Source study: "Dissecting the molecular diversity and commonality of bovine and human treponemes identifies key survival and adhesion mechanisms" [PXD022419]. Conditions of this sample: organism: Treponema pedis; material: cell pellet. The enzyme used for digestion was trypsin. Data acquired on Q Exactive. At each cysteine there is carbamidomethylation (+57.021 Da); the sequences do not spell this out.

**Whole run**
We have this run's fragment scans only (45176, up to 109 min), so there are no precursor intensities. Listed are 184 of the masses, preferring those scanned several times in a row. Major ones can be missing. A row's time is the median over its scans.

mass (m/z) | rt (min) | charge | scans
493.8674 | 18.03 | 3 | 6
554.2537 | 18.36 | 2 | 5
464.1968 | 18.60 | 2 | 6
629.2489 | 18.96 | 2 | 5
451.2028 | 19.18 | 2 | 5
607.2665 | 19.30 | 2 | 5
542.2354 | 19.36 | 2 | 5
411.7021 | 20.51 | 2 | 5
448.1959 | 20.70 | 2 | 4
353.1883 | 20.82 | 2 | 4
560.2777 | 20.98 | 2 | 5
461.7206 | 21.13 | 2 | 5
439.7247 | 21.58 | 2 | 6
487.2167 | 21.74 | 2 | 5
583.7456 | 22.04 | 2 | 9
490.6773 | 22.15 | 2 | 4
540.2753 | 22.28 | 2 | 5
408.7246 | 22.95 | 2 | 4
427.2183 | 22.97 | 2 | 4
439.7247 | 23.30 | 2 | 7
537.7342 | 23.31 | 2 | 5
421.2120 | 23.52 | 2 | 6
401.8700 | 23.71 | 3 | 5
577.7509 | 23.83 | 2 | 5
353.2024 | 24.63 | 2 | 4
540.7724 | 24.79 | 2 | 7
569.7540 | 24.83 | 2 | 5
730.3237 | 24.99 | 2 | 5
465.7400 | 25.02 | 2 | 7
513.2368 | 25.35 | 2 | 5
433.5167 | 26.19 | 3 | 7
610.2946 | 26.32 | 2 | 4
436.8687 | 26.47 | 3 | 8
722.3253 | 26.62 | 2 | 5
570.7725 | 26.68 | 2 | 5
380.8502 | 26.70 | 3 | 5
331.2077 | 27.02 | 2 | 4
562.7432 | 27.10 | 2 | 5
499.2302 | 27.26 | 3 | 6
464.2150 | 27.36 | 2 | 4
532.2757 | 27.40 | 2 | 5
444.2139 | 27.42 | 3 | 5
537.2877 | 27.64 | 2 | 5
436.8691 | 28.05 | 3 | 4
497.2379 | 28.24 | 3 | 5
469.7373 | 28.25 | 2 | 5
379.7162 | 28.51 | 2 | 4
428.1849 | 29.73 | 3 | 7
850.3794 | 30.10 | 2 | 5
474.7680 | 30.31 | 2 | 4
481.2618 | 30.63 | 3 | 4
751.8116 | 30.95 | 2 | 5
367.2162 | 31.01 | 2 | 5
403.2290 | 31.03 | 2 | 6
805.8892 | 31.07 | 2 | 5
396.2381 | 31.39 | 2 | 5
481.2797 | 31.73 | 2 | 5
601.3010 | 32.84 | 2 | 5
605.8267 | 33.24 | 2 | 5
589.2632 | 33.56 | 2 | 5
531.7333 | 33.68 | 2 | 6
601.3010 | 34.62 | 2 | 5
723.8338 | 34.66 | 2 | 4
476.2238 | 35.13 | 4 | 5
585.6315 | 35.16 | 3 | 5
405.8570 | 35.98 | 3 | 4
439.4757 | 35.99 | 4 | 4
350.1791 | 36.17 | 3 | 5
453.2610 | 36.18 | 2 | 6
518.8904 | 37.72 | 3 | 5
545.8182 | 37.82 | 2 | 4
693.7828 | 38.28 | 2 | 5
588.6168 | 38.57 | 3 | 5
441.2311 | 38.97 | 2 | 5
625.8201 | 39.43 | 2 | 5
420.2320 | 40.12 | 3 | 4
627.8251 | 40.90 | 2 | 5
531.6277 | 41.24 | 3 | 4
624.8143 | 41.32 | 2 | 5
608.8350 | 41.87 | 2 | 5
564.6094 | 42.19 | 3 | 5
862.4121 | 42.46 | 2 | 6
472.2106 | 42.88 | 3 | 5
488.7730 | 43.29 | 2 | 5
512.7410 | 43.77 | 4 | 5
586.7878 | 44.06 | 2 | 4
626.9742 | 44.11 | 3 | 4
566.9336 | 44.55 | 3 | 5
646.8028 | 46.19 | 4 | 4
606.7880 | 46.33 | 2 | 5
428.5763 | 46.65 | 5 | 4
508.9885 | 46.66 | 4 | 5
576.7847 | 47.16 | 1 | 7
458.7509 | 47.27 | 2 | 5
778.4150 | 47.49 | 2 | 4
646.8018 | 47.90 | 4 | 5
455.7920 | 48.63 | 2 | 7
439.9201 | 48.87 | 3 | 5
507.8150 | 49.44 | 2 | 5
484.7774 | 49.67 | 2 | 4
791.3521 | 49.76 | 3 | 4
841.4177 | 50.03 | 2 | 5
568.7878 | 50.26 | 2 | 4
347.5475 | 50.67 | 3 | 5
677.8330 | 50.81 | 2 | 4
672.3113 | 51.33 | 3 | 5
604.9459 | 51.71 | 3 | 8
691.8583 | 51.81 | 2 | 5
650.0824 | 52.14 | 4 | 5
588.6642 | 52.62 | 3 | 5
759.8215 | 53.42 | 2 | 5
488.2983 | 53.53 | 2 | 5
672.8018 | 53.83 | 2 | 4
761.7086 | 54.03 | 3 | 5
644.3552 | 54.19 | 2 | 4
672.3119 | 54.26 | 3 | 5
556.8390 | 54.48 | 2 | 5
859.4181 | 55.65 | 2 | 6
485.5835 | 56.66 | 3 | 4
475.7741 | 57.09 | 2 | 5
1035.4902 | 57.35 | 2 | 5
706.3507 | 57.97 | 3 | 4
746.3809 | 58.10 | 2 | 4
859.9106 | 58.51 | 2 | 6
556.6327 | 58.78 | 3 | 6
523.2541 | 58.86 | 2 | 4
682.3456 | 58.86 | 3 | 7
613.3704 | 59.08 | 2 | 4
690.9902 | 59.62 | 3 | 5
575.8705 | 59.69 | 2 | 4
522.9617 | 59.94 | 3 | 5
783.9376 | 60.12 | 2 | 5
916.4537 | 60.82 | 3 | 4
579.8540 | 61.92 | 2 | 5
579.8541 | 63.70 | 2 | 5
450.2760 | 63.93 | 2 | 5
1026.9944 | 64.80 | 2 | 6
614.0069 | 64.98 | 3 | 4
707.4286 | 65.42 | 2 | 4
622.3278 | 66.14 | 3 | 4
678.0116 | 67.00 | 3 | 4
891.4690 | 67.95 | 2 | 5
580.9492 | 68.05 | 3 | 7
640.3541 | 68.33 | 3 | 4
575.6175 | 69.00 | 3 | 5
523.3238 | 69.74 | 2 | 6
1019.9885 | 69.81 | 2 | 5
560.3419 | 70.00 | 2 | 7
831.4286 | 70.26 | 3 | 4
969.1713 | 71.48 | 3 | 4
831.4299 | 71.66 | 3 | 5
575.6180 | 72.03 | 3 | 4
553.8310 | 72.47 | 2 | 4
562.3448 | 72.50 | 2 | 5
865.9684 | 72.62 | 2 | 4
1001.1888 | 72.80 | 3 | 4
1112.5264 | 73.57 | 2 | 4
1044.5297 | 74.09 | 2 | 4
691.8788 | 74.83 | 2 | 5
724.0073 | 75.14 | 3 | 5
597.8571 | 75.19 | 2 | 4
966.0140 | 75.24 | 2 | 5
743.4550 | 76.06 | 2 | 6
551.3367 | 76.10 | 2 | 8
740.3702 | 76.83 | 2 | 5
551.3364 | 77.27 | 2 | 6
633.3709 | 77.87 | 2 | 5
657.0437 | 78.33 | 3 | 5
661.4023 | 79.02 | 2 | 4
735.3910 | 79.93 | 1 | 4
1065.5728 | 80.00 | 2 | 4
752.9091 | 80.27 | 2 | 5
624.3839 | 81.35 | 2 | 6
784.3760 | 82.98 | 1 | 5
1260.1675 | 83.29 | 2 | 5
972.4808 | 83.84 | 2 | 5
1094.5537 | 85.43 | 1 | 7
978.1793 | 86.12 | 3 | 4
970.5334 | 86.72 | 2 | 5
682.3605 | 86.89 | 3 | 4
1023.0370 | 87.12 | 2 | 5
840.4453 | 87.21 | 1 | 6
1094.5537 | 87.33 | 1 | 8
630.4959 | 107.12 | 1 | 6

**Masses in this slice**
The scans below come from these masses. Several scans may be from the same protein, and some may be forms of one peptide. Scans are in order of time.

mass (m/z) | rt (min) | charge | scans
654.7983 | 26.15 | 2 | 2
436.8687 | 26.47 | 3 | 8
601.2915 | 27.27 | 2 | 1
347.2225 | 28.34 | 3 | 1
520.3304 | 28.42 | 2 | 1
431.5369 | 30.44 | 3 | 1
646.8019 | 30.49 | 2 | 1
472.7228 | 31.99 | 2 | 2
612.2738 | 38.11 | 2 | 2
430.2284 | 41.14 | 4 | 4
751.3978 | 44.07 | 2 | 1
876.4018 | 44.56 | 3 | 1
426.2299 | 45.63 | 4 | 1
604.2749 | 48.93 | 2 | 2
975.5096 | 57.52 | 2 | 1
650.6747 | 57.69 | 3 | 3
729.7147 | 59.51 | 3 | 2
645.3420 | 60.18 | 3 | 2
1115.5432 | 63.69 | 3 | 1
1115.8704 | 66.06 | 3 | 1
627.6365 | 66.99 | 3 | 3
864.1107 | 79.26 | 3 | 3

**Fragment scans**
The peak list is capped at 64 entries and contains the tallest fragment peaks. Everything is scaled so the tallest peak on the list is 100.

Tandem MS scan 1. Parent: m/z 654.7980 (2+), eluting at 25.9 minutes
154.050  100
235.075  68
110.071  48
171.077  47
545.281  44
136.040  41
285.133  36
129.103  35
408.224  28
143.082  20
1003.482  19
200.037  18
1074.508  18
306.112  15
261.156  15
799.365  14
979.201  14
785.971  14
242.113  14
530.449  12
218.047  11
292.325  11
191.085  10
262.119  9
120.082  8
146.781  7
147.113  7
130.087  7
Fragment assignments:
ion	m/z
y1	147.113
y2	261.156
y3	408.224
y4	545.281
y8	1003.482
b2	235.075
b3	306.112
y1-H2O	129.103
y1-NH3	130.087
b2-CH4SO	171.077
b3-CH4SO	242.113
FN internal	262.119
HF internal	285.133
imm(H)	110.071
imm(F)	120.082
Ranked matches:
1) SM[+15.9949]ASEEIHFNK - firm, 99%
From: (Fe-S)-binding protein (TPE_1245, S5ZU81, Treponema pedis)

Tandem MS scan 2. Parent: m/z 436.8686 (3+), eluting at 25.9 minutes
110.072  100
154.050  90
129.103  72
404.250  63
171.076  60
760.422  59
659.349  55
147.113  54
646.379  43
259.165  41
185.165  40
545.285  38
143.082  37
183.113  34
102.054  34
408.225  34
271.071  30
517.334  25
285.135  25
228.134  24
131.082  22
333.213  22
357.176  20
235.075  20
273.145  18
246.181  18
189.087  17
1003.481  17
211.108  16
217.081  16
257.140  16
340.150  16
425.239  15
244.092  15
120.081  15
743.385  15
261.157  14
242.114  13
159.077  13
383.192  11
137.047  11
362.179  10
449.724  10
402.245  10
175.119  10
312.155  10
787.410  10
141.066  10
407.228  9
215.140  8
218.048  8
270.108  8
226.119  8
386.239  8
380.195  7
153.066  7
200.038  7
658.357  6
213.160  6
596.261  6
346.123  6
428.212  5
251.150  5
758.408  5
Same neutral mass as scan 1, at another charge and at about the same time. The peaks in common include scan 1's b2, y1, y2, y3, y4 and y8.
Fragment assignments:
ion	m/z
y1	147.113
y2	261.157
y2^2	131.082
y3	408.225
y4	545.285
y4^2	273.145
y6	787.410
y8	1003.481
b2	235.075
y1-H2O	129.103
y7-H2O^2	449.724
b2-CH4SO	171.076
b3-CH4SO	242.114
SEE internal	346.123
EIH internal	380.195
imm(E)	102.054
imm(H)	110.072
imm(F)	120.081
Ranked matches:
1) SM[+15.9949]ASEEIHFNK - firm, 99%
From: (Fe-S)-binding protein (TPE_1245, S5ZU81, Treponema pedis)
Probable second peptide in the scan: LNEIASVK, charge 2, m/z 437.26; its peaks: b2 228.134, y2 246.181, y3 333.213, b3 357.176, y4 404.250, y5 517.334, y6 646.379, y7 760.422

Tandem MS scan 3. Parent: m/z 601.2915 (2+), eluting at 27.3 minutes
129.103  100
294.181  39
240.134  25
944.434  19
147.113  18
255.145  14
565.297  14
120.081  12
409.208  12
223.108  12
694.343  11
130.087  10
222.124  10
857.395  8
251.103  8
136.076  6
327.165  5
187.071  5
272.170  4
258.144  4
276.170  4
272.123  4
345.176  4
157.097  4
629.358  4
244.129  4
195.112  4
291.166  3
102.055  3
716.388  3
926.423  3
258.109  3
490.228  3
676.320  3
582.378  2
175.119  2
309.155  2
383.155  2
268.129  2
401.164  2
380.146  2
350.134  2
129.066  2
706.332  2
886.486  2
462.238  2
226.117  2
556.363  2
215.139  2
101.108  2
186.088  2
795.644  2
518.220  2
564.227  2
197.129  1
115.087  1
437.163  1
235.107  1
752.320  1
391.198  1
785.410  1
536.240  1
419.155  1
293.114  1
Fragment assignments:
ion	m/z
y1	147.113
y2	294.181
y3	409.208
y5	565.297
y6	694.343
y8	944.434
b2	258.144
b3	345.176
y1-H2O	129.103
y1-NH3	130.087
y2-H2O	276.170
y3-H2O	391.198
y8-H2O	926.423
b2-H2O	240.134
b3-H2O	327.165
b4-H2O	490.228
a1	102.055
GV internal	157.097
EG internal	187.071
SY-CO internal	223.108
SY internal	251.103
GVD internal	272.123
YE internal	293.114
YEG internal	350.134
SYE internal	380.146
EGVD internal	401.164
SYEG internal	437.163
imm(K)	101.108
imm(F)	120.081
imm(Y)	136.076
Ranked matches:
1) EKSYEGVDFK - firm, 99%
From: (Fe-S)-binding protein (TPE_1245, S5ZU81, Treponema pedis)

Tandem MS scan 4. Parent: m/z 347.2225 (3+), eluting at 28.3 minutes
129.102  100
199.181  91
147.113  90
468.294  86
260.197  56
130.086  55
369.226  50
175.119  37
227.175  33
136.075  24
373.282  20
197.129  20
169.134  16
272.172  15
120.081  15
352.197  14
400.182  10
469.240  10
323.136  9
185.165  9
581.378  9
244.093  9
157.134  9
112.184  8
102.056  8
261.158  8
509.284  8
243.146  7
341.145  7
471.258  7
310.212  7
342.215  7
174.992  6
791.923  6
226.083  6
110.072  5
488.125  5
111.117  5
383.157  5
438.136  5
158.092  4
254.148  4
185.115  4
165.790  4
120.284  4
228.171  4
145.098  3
Fragment assignments:
ion	m/z
y1	147.113
y2	260.197
y3	373.282
b2	228.171
b3	342.215
b4	471.258
y1-H2O	129.102
y1-NH3	130.086
PVI internal	310.212
NEP-H2O internal	323.136
NEP internal	341.145
KNEP internal	469.240
imm(E)	102.056
Ranked matches:
1) VKNEPVILK - firm, 99%
From: (Fe-S)-binding protein (TPE_1245, S5ZU81, Treponema pedis)

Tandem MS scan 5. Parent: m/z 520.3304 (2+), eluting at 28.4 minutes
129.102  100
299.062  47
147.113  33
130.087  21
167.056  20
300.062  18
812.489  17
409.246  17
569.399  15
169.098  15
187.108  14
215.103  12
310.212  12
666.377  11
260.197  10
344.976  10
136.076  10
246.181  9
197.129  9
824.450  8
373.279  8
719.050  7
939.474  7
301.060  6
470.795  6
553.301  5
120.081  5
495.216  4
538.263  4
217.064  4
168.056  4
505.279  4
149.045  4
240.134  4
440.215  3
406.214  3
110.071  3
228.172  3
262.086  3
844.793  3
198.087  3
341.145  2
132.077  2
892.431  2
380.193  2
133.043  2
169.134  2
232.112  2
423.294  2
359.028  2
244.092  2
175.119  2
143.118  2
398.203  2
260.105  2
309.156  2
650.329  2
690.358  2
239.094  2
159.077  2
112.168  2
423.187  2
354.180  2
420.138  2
The same neutral mass as scan 4, at another charge and at about the same time. The peaks in common include scan 4's b2, y1, y2 and y3.
Fragment assignments:
ion	m/z
y1	147.113
y2	260.197
y3	373.279
y5	569.399
y7	812.489
y8^2	470.795
b2	228.172
y1-H2O	129.102
y1-NH3	130.087
PVI internal	310.212
NEP internal	341.145
PVIL internal	423.294
NEPV internal	440.215
Ranked matches:
1) VKNEPVILK - firm, 98%
From: (Fe-S)-binding protein (TPE_1245, S5ZU81, Treponema pedis)

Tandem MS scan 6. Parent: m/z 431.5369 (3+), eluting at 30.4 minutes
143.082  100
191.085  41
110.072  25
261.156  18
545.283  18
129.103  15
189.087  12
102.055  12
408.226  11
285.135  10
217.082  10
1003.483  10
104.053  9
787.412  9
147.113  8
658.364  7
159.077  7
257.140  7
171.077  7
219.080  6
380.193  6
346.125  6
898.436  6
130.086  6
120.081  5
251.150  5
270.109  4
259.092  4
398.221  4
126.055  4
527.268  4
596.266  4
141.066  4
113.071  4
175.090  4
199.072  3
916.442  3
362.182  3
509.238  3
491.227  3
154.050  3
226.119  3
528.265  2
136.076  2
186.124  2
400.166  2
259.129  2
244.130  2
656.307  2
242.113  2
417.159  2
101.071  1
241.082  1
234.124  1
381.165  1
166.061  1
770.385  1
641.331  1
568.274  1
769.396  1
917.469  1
Against scan 1, the neutral mass is about 15.99 Da lighter. Recurring here: that scan's y1, y2, y3, y4 and y8. Shifted by that mass: that scan's b2 to 219.080.
Fragment assignments:
ion	m/z
y1	147.113
y2	261.156
y3	408.226
y4	545.283
y5	658.364
y6	787.412
y7	916.442
y8	1003.483
b2	219.080
y1-H2O	129.103
y1-NH3	130.086
y2-NH3	244.130
y4-NH3	528.265
y5-NH3	641.331
y6-H2O	769.396
y6-NH3	770.385
y7-H2O	898.436
a2	191.085
AS-H2O internal	141.066
AS internal	159.077
SE-CO internal	189.087
SE-H2O internal	199.072
SE internal	217.082
EE-H2O internal	241.082
IH internal	251.150
HF-CO internal	257.140
EE internal	259.092
HF internal	285.135
SEE internal	346.125
EIH-H2O internal	362.182
EIH internal	380.193
IHF internal	398.221
ASEE internal	417.159
EEIH internal	509.238
imm(E)	102.055
imm(M)	104.053
imm(H)	110.072
imm(F)	120.081
Ranked matches:
1) SMASEEIHFNK - firm, 99%
From: (Fe-S)-binding protein (TPE_1245, S5ZU81, Treponema pedis)

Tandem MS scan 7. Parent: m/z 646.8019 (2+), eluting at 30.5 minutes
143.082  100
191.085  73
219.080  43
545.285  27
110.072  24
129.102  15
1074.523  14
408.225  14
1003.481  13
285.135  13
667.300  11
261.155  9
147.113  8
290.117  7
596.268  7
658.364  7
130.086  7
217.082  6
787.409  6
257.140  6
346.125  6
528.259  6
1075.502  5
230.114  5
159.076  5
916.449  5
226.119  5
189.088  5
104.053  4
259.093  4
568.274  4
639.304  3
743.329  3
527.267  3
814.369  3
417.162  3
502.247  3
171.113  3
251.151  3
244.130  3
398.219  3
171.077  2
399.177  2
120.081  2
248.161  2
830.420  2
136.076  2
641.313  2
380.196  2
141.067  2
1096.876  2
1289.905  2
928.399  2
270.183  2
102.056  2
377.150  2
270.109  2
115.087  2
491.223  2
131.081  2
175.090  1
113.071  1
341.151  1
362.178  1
Same neutral mass as scan 6, at another charge and at about the same time. Shared peaks include that scan's y1, y2, y3, y4, y5, y6, y7 and y8.
Fragment assignments:
ion	m/z
y1	147.113
y2	261.155
y3	408.225
y4	545.285
y5	658.364
y6	787.409
y7	916.449
y8	1003.481
y8^2	502.247
y9	1074.523
b2	219.080
b3	290.117
b4	377.150
y1-H2O	129.102
y1-NH3	130.086
y2-NH3	244.130
y4-NH3	528.259
a2	191.085
AS-CO internal	131.081
AS-H2O internal	141.067
AS internal	159.076
SE-CO internal	189.088
SE internal	217.082
IH internal	251.151
HF-CO internal	257.140
EE internal	259.093
HF internal	285.135
SEE internal	346.125
EIH internal	380.196
IHF internal	398.219
HFN internal	399.177
ASEE internal	417.162
imm(E)	102.056
imm(M)	104.053
imm(H)	110.072
imm(F)	120.081
Ranked matches:
1) SMASEEIHFNK - firm, 99%
From: (Fe-S)-binding protein (TPE_1245, S5ZU81, Treponema pedis)

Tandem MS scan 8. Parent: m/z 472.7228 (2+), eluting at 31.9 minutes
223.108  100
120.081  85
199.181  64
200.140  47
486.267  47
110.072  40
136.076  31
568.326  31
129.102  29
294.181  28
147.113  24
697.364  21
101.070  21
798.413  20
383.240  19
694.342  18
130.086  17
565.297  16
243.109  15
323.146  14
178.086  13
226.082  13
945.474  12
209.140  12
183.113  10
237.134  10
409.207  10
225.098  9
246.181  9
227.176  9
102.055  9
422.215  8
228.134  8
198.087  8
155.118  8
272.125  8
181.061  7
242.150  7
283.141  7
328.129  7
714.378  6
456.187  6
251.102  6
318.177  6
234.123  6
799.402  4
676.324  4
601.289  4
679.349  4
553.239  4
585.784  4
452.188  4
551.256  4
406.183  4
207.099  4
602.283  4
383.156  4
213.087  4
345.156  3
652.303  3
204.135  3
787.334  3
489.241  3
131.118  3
Relative to scan 3, this peptide measures about 257.14 Da lighter. Recurring here: scan 3's y1, y2, y3, y5 and y6.
Fragment assignments:
ion	m/z
y1	147.113
y2	294.181
y3	409.207
y5	565.297
y6	694.342
b2	251.102
y1-H2O	129.102
y1-NH3	130.086
y6-H2O	676.324
a2	223.108
GVD internal	272.125
imm(E)	102.055
imm(F)	120.081
imm(Y)	136.076
Ranked matches:
1) SYEGVDFK - firm, 99%
From: (Fe-S)-binding protein (TPE_1245, S5ZU81, Treponema pedis)
Probable second peptide in the scan: LIQNFTEGQHVK, charge 3, m/z 471.92; its peaks: b2 227.176, y2 246.181, y3 383.240, y6 697.364, y7 798.413, y8 945.474

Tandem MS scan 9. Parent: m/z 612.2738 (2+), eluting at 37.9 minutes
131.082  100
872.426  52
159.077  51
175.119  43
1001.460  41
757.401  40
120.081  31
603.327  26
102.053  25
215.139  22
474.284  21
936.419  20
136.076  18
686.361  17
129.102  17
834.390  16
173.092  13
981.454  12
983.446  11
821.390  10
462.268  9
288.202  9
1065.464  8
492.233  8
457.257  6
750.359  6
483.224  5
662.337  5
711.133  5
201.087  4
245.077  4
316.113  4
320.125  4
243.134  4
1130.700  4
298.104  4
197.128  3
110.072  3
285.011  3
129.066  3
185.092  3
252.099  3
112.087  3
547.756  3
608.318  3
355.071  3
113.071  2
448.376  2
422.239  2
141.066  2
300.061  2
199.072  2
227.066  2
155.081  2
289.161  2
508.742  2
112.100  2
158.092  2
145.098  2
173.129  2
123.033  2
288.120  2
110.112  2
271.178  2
Fragment assignments:
ion	m/z
y1	175.119
y2	288.202
y3	474.284
y4	603.327
y5	750.359
y6	821.390
y7	936.419
y8	1065.464
b2	159.077
b3	288.120
y1-NH3	158.092
y2-NH3	271.178
y3-NH3	457.257
y5-CH4SO	686.361
y6-CH4SO	757.401
y7-CH4SO	872.426
b2-H2O	141.066
a2	131.082
AE-CO internal	173.092
AE internal	201.087
ED-H2O internal	227.066
ED internal	245.077
AED-H2O internal	298.104
AED internal	316.113
imm(E)	102.053
imm(R-NH3)	112.087
Ranked matches:
1) SAEDAM[+15.9949]EWIR - firm, 99%
From: (Fe-S)-binding protein (TPE_1245, S5ZU81, Treponema pedis)

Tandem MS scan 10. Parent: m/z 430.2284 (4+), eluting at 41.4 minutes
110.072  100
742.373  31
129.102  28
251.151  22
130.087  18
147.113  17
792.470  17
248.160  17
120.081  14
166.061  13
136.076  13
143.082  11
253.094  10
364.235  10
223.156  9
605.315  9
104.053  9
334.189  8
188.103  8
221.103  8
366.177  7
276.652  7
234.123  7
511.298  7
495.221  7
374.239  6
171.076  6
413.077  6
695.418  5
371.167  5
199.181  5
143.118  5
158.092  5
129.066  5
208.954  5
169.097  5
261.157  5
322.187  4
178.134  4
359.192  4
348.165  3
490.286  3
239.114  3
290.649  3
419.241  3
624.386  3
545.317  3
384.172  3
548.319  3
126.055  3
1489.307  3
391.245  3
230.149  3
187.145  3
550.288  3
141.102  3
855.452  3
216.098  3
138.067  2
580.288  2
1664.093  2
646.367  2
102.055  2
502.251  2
Fragment assignments:
ion	m/z
y1	147.113
y2	261.157
y3	374.239
y4	511.298
y5	624.386
y6	695.418
y7	792.470
b2	216.098
y1-H2O	129.102
y1-NH3	130.087
a2	188.103
ALH internal	322.187
PVH internal	334.189
VHM[+15.9949] internal	384.172
PALH internal	419.241
PVHM[+15.9949]V internal	580.288
PALHLN internal	646.367
imm(M)	104.053
imm(H)	110.072
Ranked matches:
1) NTPVHM[+15.9949]VMPALHLNK - tentative, 55%
2) NTPVHMVM[+15.9949]PALHLNK - tentative, 45%
From: (Fe-S)-binding protein (TPE_1245, S5ZU81, Treponema pedis)
Probable second peptide in the scan: IIHTTLNAIHDIETK, charge 4, m/z 430.49; its peaks: y2 248.160, b3 364.235, y4 490.286, y5 605.315, y6 742.373, y7 855.452

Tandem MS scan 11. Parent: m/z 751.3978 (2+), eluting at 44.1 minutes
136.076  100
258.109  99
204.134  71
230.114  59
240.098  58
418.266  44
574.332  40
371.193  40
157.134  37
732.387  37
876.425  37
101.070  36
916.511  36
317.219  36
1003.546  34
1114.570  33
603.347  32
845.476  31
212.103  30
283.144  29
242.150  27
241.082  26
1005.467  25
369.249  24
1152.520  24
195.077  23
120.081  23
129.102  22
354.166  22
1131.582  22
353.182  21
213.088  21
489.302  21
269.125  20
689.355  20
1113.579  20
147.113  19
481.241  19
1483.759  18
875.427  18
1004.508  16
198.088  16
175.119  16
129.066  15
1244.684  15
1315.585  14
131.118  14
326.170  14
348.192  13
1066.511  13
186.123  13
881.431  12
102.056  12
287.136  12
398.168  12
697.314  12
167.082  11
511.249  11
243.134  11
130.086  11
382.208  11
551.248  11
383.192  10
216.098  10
Fragment assignments:
ion	m/z
y1	147.113
y2	204.134
y3	317.219
y4	418.266
y5	489.302
y6	603.347
y7	732.387
y8	845.476
y9	916.511
y10	1003.546
y12	1244.684
b2	258.109
b3	371.193
y1-H2O	129.102
y1-NH3	130.086
y2-H2O	186.123
y11-NH3	1114.570
b2-H2O	240.098
b2-NH3	241.082
b3-H2O	353.182
b3-NH3	354.166
b4-H2O	481.241
b8-H2O	881.431
b10-H2O	1066.511
a1	101.070
a2	230.114
QS-H2O internal	198.088
QS internal	216.098
IQ internal	242.150
EI internal	243.134
QSA-H2O internal	269.125
QSA internal	287.136
imm(E)	102.056
Ranked matches:
1) QEIQSALENATLGK - firm, 99%
From: (Fe-S)-binding protein (TPE_1245, S5ZU81, Treponema pedis)

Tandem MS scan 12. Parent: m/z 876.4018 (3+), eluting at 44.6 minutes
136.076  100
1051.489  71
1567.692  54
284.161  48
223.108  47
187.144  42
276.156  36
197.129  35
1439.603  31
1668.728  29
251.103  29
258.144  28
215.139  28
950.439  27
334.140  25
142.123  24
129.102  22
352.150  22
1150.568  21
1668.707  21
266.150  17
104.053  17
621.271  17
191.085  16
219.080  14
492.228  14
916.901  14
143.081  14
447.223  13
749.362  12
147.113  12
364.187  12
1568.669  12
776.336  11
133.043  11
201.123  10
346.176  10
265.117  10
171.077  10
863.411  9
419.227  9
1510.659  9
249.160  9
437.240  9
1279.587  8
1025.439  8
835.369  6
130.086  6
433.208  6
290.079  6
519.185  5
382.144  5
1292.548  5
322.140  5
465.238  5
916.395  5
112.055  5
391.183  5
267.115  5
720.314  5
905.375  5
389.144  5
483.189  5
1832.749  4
Fragment assignments:
ion	m/z
y1	147.113
y2	276.156
y3	391.183
y4	492.228
y5	621.271
y6	749.362
y7	863.411
y8	950.439
y9	1051.489
y10	1150.568
y11	1279.587
y12^2	720.314
y13	1510.659
y14	1567.692
y15	1668.728
y16^2	916.395
y18^2	1025.439
b2	215.139
b4	465.238
y1-H2O	129.102
y1-NH3	130.086
y2-H2O	258.144
b2-H2O	197.129
b3-H2O	284.161
b4-H2O	447.223
a2	187.144
a4	437.240
SM-CO internal	191.085
LS internal	201.123
SM internal	219.080
SY-CO internal	223.108
SY internal	251.103
YT internal	265.117
CE internal	290.079
YTG internal	322.140
TSY-H2O internal	334.140
SYL-H2O internal	346.176
TSY internal	352.150
SYL internal	364.187
SMY internal	382.144
SMYT internal	483.189
imm(M)	104.053
imm(C(cam))	133.043
imm(Y)	136.076
Ranked matches:
1) ITSYLSMYTGACEVTSNKETDEK - firm, 99%
From: (Fe-S)-binding protein (TPE_1245, S5ZU81, Treponema pedis)

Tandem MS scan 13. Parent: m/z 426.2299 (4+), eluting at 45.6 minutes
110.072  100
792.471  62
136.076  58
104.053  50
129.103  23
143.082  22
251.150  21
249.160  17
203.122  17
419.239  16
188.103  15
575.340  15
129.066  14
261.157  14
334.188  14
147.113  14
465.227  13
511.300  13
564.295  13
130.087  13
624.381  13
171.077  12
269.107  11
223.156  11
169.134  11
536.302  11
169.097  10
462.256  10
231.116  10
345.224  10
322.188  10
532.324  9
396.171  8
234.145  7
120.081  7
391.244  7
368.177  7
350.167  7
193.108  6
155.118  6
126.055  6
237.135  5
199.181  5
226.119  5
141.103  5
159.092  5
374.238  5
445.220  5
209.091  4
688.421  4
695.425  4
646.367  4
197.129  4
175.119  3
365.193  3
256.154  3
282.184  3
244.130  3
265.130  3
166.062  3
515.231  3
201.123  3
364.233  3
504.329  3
Fragment assignments:
ion	m/z
y1	147.113
y2	261.157
y3	374.238
y4	511.300
y4^2	256.154
y5	624.381
y6	695.425
y7	792.471
y8^2	462.256
y1-H2O	129.103
y1-NH3	130.087
y2-NH3	244.130
a2	188.103
ALH internal	322.188
PVH internal	334.188
LHL internal	364.233
HLN internal	365.193
VHM internal	368.177
PALH internal	419.239
PVHM internal	465.227
PALHL internal	532.324
PVHMV internal	564.295
PALHLN internal	646.367
imm(M)	104.053
imm(H)	110.072
Ranked matches:
1) NTPVHMVMPALHLNK - firm, 99%
From: (Fe-S)-binding protein (TPE_1245, S5ZU81, Treponema pedis)

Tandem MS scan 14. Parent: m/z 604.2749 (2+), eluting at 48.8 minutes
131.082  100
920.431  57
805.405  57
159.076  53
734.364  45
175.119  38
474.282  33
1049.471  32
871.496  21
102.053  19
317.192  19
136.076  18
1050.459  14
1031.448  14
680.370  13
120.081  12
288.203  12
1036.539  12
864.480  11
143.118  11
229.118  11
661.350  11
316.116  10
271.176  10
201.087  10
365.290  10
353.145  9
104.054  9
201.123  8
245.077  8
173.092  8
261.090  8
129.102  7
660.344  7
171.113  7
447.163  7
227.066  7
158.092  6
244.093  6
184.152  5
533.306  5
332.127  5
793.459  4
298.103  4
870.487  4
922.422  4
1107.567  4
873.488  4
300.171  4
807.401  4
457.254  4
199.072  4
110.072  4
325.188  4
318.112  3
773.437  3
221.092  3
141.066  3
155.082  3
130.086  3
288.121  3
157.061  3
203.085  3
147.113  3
Relative to scan 9, this peptide measures about 16.00 Da lighter. Recurring here: scan 9's b2, b3, y1, y2 and y3. Shifted by that mass: scan 9's y5 to 734.364, y6 to 805.405, y7 to 920.431, y8 to 1049.471.
Fragment assignments:
ion	m/z
y1	175.119
y2	288.203
y3	474.282
y5	734.364
y6	805.405
y7	920.431
y8	1049.471
b2	159.076
b3	288.121
y1-NH3	158.092
y2-NH3	271.176
y3-NH3	457.254
b2-H2O	141.066
a2	131.082
AE-CO internal	173.092
AE internal	201.087
AM internal	203.085
ED-H2O internal	227.066
ED internal	245.077
ME internal	261.090
AED-H2O internal	298.103
WI internal	300.171
AED internal	316.116
DAM internal	318.112
AME internal	332.127
imm(M)	104.054
Ranked matches:
1) SAEDAMEWIR - firm, 99%
From: (Fe-S)-binding protein (TPE_1245, S5ZU81, Treponema pedis)

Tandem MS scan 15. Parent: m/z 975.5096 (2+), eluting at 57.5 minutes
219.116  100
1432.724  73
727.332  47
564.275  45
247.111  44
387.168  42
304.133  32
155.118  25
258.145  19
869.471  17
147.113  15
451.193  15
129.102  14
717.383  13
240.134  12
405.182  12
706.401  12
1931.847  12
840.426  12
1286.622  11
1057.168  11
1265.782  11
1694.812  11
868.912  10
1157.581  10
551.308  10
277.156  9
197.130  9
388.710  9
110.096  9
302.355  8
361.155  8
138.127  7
Fragment assignments:
ion	m/z
y1	147.113
y6	706.401
y7	869.471
y12	1432.724
b2	247.111
b3	304.133
b4	405.182
y1-H2O	129.102
y2-H2O	258.145
y9-H2O^2	551.308
b3-CH4SO	240.134
b4-H2O	387.168
a2	219.116
LY internal	277.156
PDTH internal	451.193
PDTHL internal	564.275
Ranked matches:
1) M[+15.9949]VGTLPDTHLYIFGIEK - good, 90%
From: (Fe-S)-binding protein (TPE_1245, S5ZU81, Treponema pedis)

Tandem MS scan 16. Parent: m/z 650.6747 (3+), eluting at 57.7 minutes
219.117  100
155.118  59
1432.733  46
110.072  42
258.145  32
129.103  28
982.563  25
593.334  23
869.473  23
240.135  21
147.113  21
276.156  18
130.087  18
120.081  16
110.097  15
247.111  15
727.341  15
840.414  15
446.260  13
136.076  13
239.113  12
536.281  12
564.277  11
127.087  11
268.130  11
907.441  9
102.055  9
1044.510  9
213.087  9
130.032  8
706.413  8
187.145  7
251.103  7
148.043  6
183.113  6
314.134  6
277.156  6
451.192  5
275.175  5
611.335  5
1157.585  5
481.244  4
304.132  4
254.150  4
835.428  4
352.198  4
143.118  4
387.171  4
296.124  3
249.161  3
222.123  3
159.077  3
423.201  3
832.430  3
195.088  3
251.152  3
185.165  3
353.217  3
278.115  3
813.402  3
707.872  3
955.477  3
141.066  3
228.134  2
The same neutral mass as scan 15, at another charge and at about the same time. Recurring here: scan 15's b2, b3, y1, y6, y7 and y12.
Fragment assignments:
ion	m/z
y1	147.113
y2	276.156
y4	446.260
y5	593.334
y6	706.413
y7	869.473
y8	982.563
y12	1432.733
b2	247.111
b3	304.132
y1-H2O	129.103
y1-NH3	130.087
y2-H2O	258.145
y12-H2O^2	707.872
b2-CH4SO	183.113
b3-CH4SO	240.135
b4-H2O	387.171
a2	219.117
GT-H2O internal	141.066
GT internal	159.077
PD internal	213.087
TH internal	239.113
LY-CO internal	249.161
HL internal	251.152
LY internal	277.156
PDT-H2O internal	296.124
PDT internal	314.134
THL internal	352.198
PDTH internal	451.192
YIFG internal	481.244
PDTHL internal	564.277
PDTHLY internal	727.341
imm(E)	102.055
imm(H)	110.072
imm(F)	120.081
imm(Y)	136.076
Ranked matches:
1) M[+15.9949]VGTLPDTHLYIFGIEK - firm, 99%
From: (Fe-S)-binding protein (TPE_1245, S5ZU81, Treponema pedis)

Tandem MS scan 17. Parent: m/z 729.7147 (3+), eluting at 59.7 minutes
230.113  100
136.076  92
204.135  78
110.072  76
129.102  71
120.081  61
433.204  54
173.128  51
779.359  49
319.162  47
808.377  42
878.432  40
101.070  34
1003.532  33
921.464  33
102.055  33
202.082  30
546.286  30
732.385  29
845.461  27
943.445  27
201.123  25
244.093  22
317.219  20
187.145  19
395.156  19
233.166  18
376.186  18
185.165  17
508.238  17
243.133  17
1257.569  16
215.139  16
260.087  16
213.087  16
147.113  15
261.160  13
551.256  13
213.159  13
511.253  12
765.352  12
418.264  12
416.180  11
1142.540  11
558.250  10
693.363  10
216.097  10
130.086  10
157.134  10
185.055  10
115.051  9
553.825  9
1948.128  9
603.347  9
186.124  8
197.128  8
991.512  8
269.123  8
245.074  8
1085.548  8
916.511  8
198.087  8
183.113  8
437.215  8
Relative to scan 11, the neutral mass is about 685.34 Da heavier. The peaks in common include that scan's y2, y3, y4, y6, y7, y8, y9 and y10. Moved by the same mass: that scan's b2 to 943.445 (b8 here).
Fragment assignments:
ion	m/z
y1	147.113
y2	204.135
y3	317.219
y4	418.264
y6	603.347
y7	732.385
y8	845.461
y9	916.511
y10	1003.532
b2	202.082
b5	558.250
b8	943.445
y1-H2O	129.102
y1-NH3	130.086
y2-H2O	186.124
y4-NH3^2	201.123
b2-NH3	185.055
ENAT internal	416.180
imm(Q)	101.070
imm(E)	102.055
Ranked matches:
1) SNENLKQEIQSALENATLGK - firm, 99%
From: (Fe-S)-binding protein (TPE_1245, S5ZU81, Treponema pedis)

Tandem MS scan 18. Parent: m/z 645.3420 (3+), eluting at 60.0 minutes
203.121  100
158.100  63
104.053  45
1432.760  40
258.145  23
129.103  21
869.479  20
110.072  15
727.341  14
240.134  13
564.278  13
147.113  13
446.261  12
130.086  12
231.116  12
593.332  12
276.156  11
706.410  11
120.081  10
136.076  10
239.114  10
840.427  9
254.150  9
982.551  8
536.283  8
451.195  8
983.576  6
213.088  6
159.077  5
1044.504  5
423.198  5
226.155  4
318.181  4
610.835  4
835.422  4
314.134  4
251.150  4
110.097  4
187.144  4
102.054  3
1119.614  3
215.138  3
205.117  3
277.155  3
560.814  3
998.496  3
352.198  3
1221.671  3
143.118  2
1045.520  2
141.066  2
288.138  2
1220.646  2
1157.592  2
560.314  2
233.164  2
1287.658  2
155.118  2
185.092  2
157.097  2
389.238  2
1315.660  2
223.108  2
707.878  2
Compared with scan 16, this peptide measures about 16.00 Da lighter. Recurring here: scan 16's y1, y2, y4, y5, y6, y7, y8 and y12. Shifted by that mass: scan 16's b2 to 231.116, b3 to 288.138.
Fragment assignments:
ion	m/z
y1	147.113
y2	276.156
y3	389.238
y4	446.261
y5	593.332
y6	706.410
y7	869.479
y8	982.551
y9	1119.614
y9^2	560.314
y10	1220.646
y10^2	610.835
y12	1432.760
b2	231.116
b3	288.138
y1-H2O	129.103
y1-NH3	130.086
y2-H2O	258.145
y12-H2O^2	707.878
a2	203.121
GT-H2O internal	141.066
VG internal	157.097
GT internal	159.077
PD-CO internal	185.092
TL-CO internal	187.144
PD internal	213.088
TL internal	215.138
TH internal	239.114
HL internal	251.150
LY internal	277.155
PDT internal	314.134
IFG internal	318.181
THL internal	352.198
PDTH internal	451.195
PDTHL internal	564.278
PDTHLY internal	727.341
imm(E)	102.054
imm(M)	104.053
imm(H)	110.072
imm(F)	120.081
imm(Y)	136.076
Ranked matches:
1) MVGTLPDTHLYIFGIEK - firm, 99%
From: (Fe-S)-binding protein (TPE_1245, S5ZU81, Treponema pedis)

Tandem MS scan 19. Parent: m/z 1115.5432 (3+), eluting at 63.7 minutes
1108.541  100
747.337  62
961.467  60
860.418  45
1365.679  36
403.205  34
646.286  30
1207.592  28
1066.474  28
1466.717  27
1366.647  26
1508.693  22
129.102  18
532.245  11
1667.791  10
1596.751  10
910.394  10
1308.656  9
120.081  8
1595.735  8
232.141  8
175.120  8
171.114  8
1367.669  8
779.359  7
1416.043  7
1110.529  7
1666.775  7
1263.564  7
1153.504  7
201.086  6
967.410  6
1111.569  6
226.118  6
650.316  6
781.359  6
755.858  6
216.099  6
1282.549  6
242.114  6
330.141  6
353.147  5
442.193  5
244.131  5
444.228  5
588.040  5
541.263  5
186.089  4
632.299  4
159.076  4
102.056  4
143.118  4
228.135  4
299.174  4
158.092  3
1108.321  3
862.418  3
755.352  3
Fragment assignments:
ion	m/z
y1	175.120
y2	232.141
y4	403.205
y5	532.245
y6	646.286
y7	747.337
y8	860.418
y9	961.467
y10	1108.541
y11	1207.592
y12	1308.656
y13	1365.679
y14	1466.717
y15	1595.735
y16	1666.775
b2	244.131
b6	650.316
b7	779.359
b8	910.394
b9	967.410
b10	1066.474
b11	1153.504
b15	1508.693
y1-NH3	158.092
b2-H2O	226.118
b6-H2O	632.299
b13-H2O	1263.564
b16-H2O^2	781.359
b23-NH3^2	1110.529
AV-CO internal	143.118
SA internal	159.076
AV internal	171.114
AN internal	186.089
AE internal	201.086
TN internal	216.099
NI internal	228.135
SGAN internal	330.141
imm(E)	102.056
imm(F)	120.081
y15 iso1	1596.751
y16 iso1	1667.791
Ranked matches:
1) DKFTSAEMGVSGANIAVAETGTVFTLTNEGNGR - firm, 98%
From: (Fe-S)-binding protein (TPE_1245, S5ZU81, Treponema pedis)

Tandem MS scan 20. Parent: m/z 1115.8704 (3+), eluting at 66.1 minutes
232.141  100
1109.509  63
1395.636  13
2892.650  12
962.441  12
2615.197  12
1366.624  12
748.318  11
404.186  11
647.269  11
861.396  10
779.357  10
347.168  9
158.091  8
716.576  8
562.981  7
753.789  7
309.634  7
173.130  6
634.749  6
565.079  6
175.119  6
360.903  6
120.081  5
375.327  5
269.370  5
Compared with scan 19, the neutral mass is about 0.98 Da heavier. Shared peaks include scan 19's b7, y1 and y2. Moved by the same mass: that scan's y4 to 404.186, y6 to 647.269, y7 to 748.318, y8 to 861.396, y9 to 962.441.
Fragment assignments:
ion	m/z
y1	175.119
y2	232.141
y3	347.168
y4	404.186
y6	647.269
y7	748.318
y8	861.396
y9	962.441
y10	1109.509
y13	1366.624
b7	779.357
b14	1395.636
y1-NH3	158.091
imm(F)	120.081
Ranked matches:
1) DKFTSAEMGVSGANIAVAETGTVFTLTNEGN[+0.9840]GR - good, 90%
From: (Fe-S)-binding protein (TPE_1245, S5ZU81, Treponema pedis)

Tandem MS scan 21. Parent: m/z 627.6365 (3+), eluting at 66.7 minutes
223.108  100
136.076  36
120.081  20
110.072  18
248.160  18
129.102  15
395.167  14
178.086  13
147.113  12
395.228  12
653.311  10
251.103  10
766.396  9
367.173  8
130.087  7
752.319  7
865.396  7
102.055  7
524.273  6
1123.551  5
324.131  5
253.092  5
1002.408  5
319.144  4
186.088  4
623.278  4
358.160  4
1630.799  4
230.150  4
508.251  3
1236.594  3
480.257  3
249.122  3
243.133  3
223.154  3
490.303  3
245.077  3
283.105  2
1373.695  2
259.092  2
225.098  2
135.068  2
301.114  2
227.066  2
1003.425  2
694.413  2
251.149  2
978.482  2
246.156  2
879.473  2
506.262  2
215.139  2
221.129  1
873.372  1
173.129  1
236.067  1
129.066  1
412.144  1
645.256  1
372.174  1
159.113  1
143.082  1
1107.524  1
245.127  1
Fragment assignments:
ion	m/z
y1	147.113
y2	248.160
y3	395.228
y4	524.273
y5	653.311
y6	766.396
y7	879.473
y9	1123.551
y11	1373.695
y14	1630.799
b2	251.103
b6	645.256
b8	873.372
b9	1002.408
y1-H2O	129.102
y1-NH3	130.087
y2-H2O	230.150
y4-H2O	506.262
a2	223.108
AA internal	143.082
EI-CO internal	215.139
FT-CO internal	221.129
HI-CO internal	223.154
DH-CO internal	225.098
DE-H2O internal	227.066
EI internal	243.133
DE internal	245.077
FT internal	249.122
HI internal	251.149
DH internal	253.092
EE internal	259.092
ADH internal	324.131
IDE internal	358.160
IEE internal	372.174
AADH internal	395.167
imm(E)	102.055
imm(H)	110.072
imm(F)	120.081
imm(Y)	136.076
Ranked matches:
1) SYAADHIDEIIEEFTK - firm, 99%
From: (Fe-S)-binding protein (TPE_1245, S5ZU81, Treponema pedis)

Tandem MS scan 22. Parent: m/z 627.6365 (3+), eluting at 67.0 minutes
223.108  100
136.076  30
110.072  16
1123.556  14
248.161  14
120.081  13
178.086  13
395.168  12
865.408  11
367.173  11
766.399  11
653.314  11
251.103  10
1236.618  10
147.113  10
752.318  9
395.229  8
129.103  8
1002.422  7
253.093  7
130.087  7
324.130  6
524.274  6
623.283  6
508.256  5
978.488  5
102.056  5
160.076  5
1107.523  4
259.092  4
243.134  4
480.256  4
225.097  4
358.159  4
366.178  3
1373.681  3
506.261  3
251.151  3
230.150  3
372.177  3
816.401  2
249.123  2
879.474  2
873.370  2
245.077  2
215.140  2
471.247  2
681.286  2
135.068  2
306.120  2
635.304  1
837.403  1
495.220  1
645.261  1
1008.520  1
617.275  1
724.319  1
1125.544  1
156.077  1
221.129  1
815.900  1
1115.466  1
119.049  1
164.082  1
Same precursor as scan 21 and at about the same time. Shared peaks include scan 21's y2, y3, y4, y5, y6, y7, y9 and y11.
Fragment assignments:
ion	m/z
y1	147.113
y2	248.161
y3	395.229
y4	524.274
y5	653.314
y6	766.399
y7	879.474
y8	1008.520
y9	1123.556
y10	1236.618
y11	1373.681
y14^2	815.900
b2	251.103
b6	645.261
b8	873.370
b9	1002.422
y1-H2O	129.103
y1-NH3	130.087
y2-H2O	230.150
y4-H2O	506.261
y5-H2O	635.304
a2	223.108
EI-CO internal	215.140
FT-CO internal	221.129
DH-CO internal	225.097
EI internal	243.134
DE internal	245.077
FT internal	249.123
HI internal	251.151
DH internal	253.093
EE internal	259.092
ADH internal	324.130
IDE internal	358.159
DHI internal	366.178
IEE internal	372.177
AADH internal	395.168
IDEI internal	471.247
HIDE internal	495.220
imm(E)	102.056
imm(H)	110.072
imm(F)	120.081
imm(Y)	136.076
Ranked matches:
1) SYAADHIDEIIEEFTK - firm, 99%
From: (Fe-S)-binding protein (TPE_1245, S5ZU81, Treponema pedis)

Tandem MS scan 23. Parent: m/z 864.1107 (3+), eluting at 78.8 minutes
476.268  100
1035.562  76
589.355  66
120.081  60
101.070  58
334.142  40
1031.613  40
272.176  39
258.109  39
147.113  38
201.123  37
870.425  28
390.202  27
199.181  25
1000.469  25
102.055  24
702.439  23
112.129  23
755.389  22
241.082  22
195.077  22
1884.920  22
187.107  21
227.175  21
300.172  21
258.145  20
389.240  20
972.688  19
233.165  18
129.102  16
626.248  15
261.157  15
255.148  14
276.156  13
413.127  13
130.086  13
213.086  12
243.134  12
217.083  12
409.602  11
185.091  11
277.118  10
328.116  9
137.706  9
Fragment assignments:
ion	m/z
y1	147.113
y2	276.156
y3	389.240
y4	476.268
y5	589.355
y6	702.439
y9	1035.562
b2	227.175
b7	755.389
b8	870.425
y1-H2O	129.102
y1-NH3	130.086
y2-H2O	258.145
a2	199.181
IS internal	201.123
TD internal	217.083
FI-CO internal	233.165
LE internal	243.134
QE internal	258.109
FI internal	261.157
EF internal	277.118
GEF internal	334.142
EFI internal	390.202
imm(Q)	101.070
imm(E)	102.055
imm(F)	120.081
Ranked matches:
1) ILQEDGVDVQETDLGEFIISLEK - good, 90%
From: (Fe-S)-binding protein (TPE_1245, S5ZU81, Treponema pedis)

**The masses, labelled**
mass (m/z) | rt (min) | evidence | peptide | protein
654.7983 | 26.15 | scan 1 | SM[+15.9949]ASEEIHFNK | (Fe-S)-binding protein (S5ZU81)
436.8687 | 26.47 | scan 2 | SM[+15.9949]ASEEIHFNK | (Fe-S)-binding protein (S5ZU81)
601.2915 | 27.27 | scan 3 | EKSYEGVDFK | (Fe-S)-binding protein (S5ZU81)
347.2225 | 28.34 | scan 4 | VKNEPVILK | (Fe-S)-binding protein (S5ZU81)
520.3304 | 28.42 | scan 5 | VKNEPVILK | (Fe-S)-binding protein (S5ZU81)
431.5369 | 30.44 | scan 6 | SMASEEIHFNK | (Fe-S)-binding protein (S5ZU81)
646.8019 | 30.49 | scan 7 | SMASEEIHFNK | (Fe-S)-binding protein (S5ZU81)
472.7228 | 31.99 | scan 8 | SYEGVDFK | (Fe-S)-binding protein (S5ZU81)
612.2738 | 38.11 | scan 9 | SAEDAM[+15.9949]EWIR | (Fe-S)-binding protein (S5ZU81)
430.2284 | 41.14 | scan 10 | NTPVHM[+15.9949]VMPALHLNK (site uncertain) | (Fe-S)-binding protein (S5ZU81)
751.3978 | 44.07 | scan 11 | QEIQSALENATLGK | (Fe-S)-binding protein (S5ZU81)
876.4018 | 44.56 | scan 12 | ITSYLSMYTGACEVTSNKETDEK | (Fe-S)-binding protein (S5ZU81)
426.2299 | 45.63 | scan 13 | NTPVHMVMPALHLNK | (Fe-S)-binding protein (S5ZU81)
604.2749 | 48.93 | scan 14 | SAEDAMEWIR | (Fe-S)-binding protein (S5ZU81)
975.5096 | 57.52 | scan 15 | M[+15.9949]VGTLPDTHLYIFGIEK | (Fe-S)-binding protein (S5ZU81)
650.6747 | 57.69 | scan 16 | M[+15.9949]VGTLPDTHLYIFGIEK | (Fe-S)-binding protein (S5ZU81)
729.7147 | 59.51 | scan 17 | SNENLKQEIQSALENATLGK | (Fe-S)-binding protein (S5ZU81)
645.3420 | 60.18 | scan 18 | MVGTLPDTHLYIFGIEK | (Fe-S)-binding protein (S5ZU81)
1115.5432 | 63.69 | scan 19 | DKFTSAEMGVSGANIAVAETGTVFTLTNEGNGR | (Fe-S)-binding protein (S5ZU81)
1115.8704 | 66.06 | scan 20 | DKFTSAEMGVSGANIAVAETGTVFTLTNEGN[+0.9840]GR | (Fe-S)-binding protein (S5ZU81)
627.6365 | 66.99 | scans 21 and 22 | SYAADHIDEIIEEFTK | (Fe-S)-binding protein (S5ZU81)
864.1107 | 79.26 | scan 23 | ILQEDGVDVQETDLGEFIISLEK | (Fe-S)-binding protein (S5ZU81)

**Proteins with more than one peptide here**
- Scans 1, 2, 3, 4, 5, 6, 7, 8, 9, 10, 11, 12, 13, 14, 15, 16, 17, 18, 19, 20, 21, 22 and 23: 13 peptides of (Fe-S)-binding protein (TPE_1245, S5ZU81, Treponema pedis). These scans cover residues 2-21, 35-44, 55-70, 84-93, 109-157, 170-178, 189-238 and 262-284 of its 718 residues.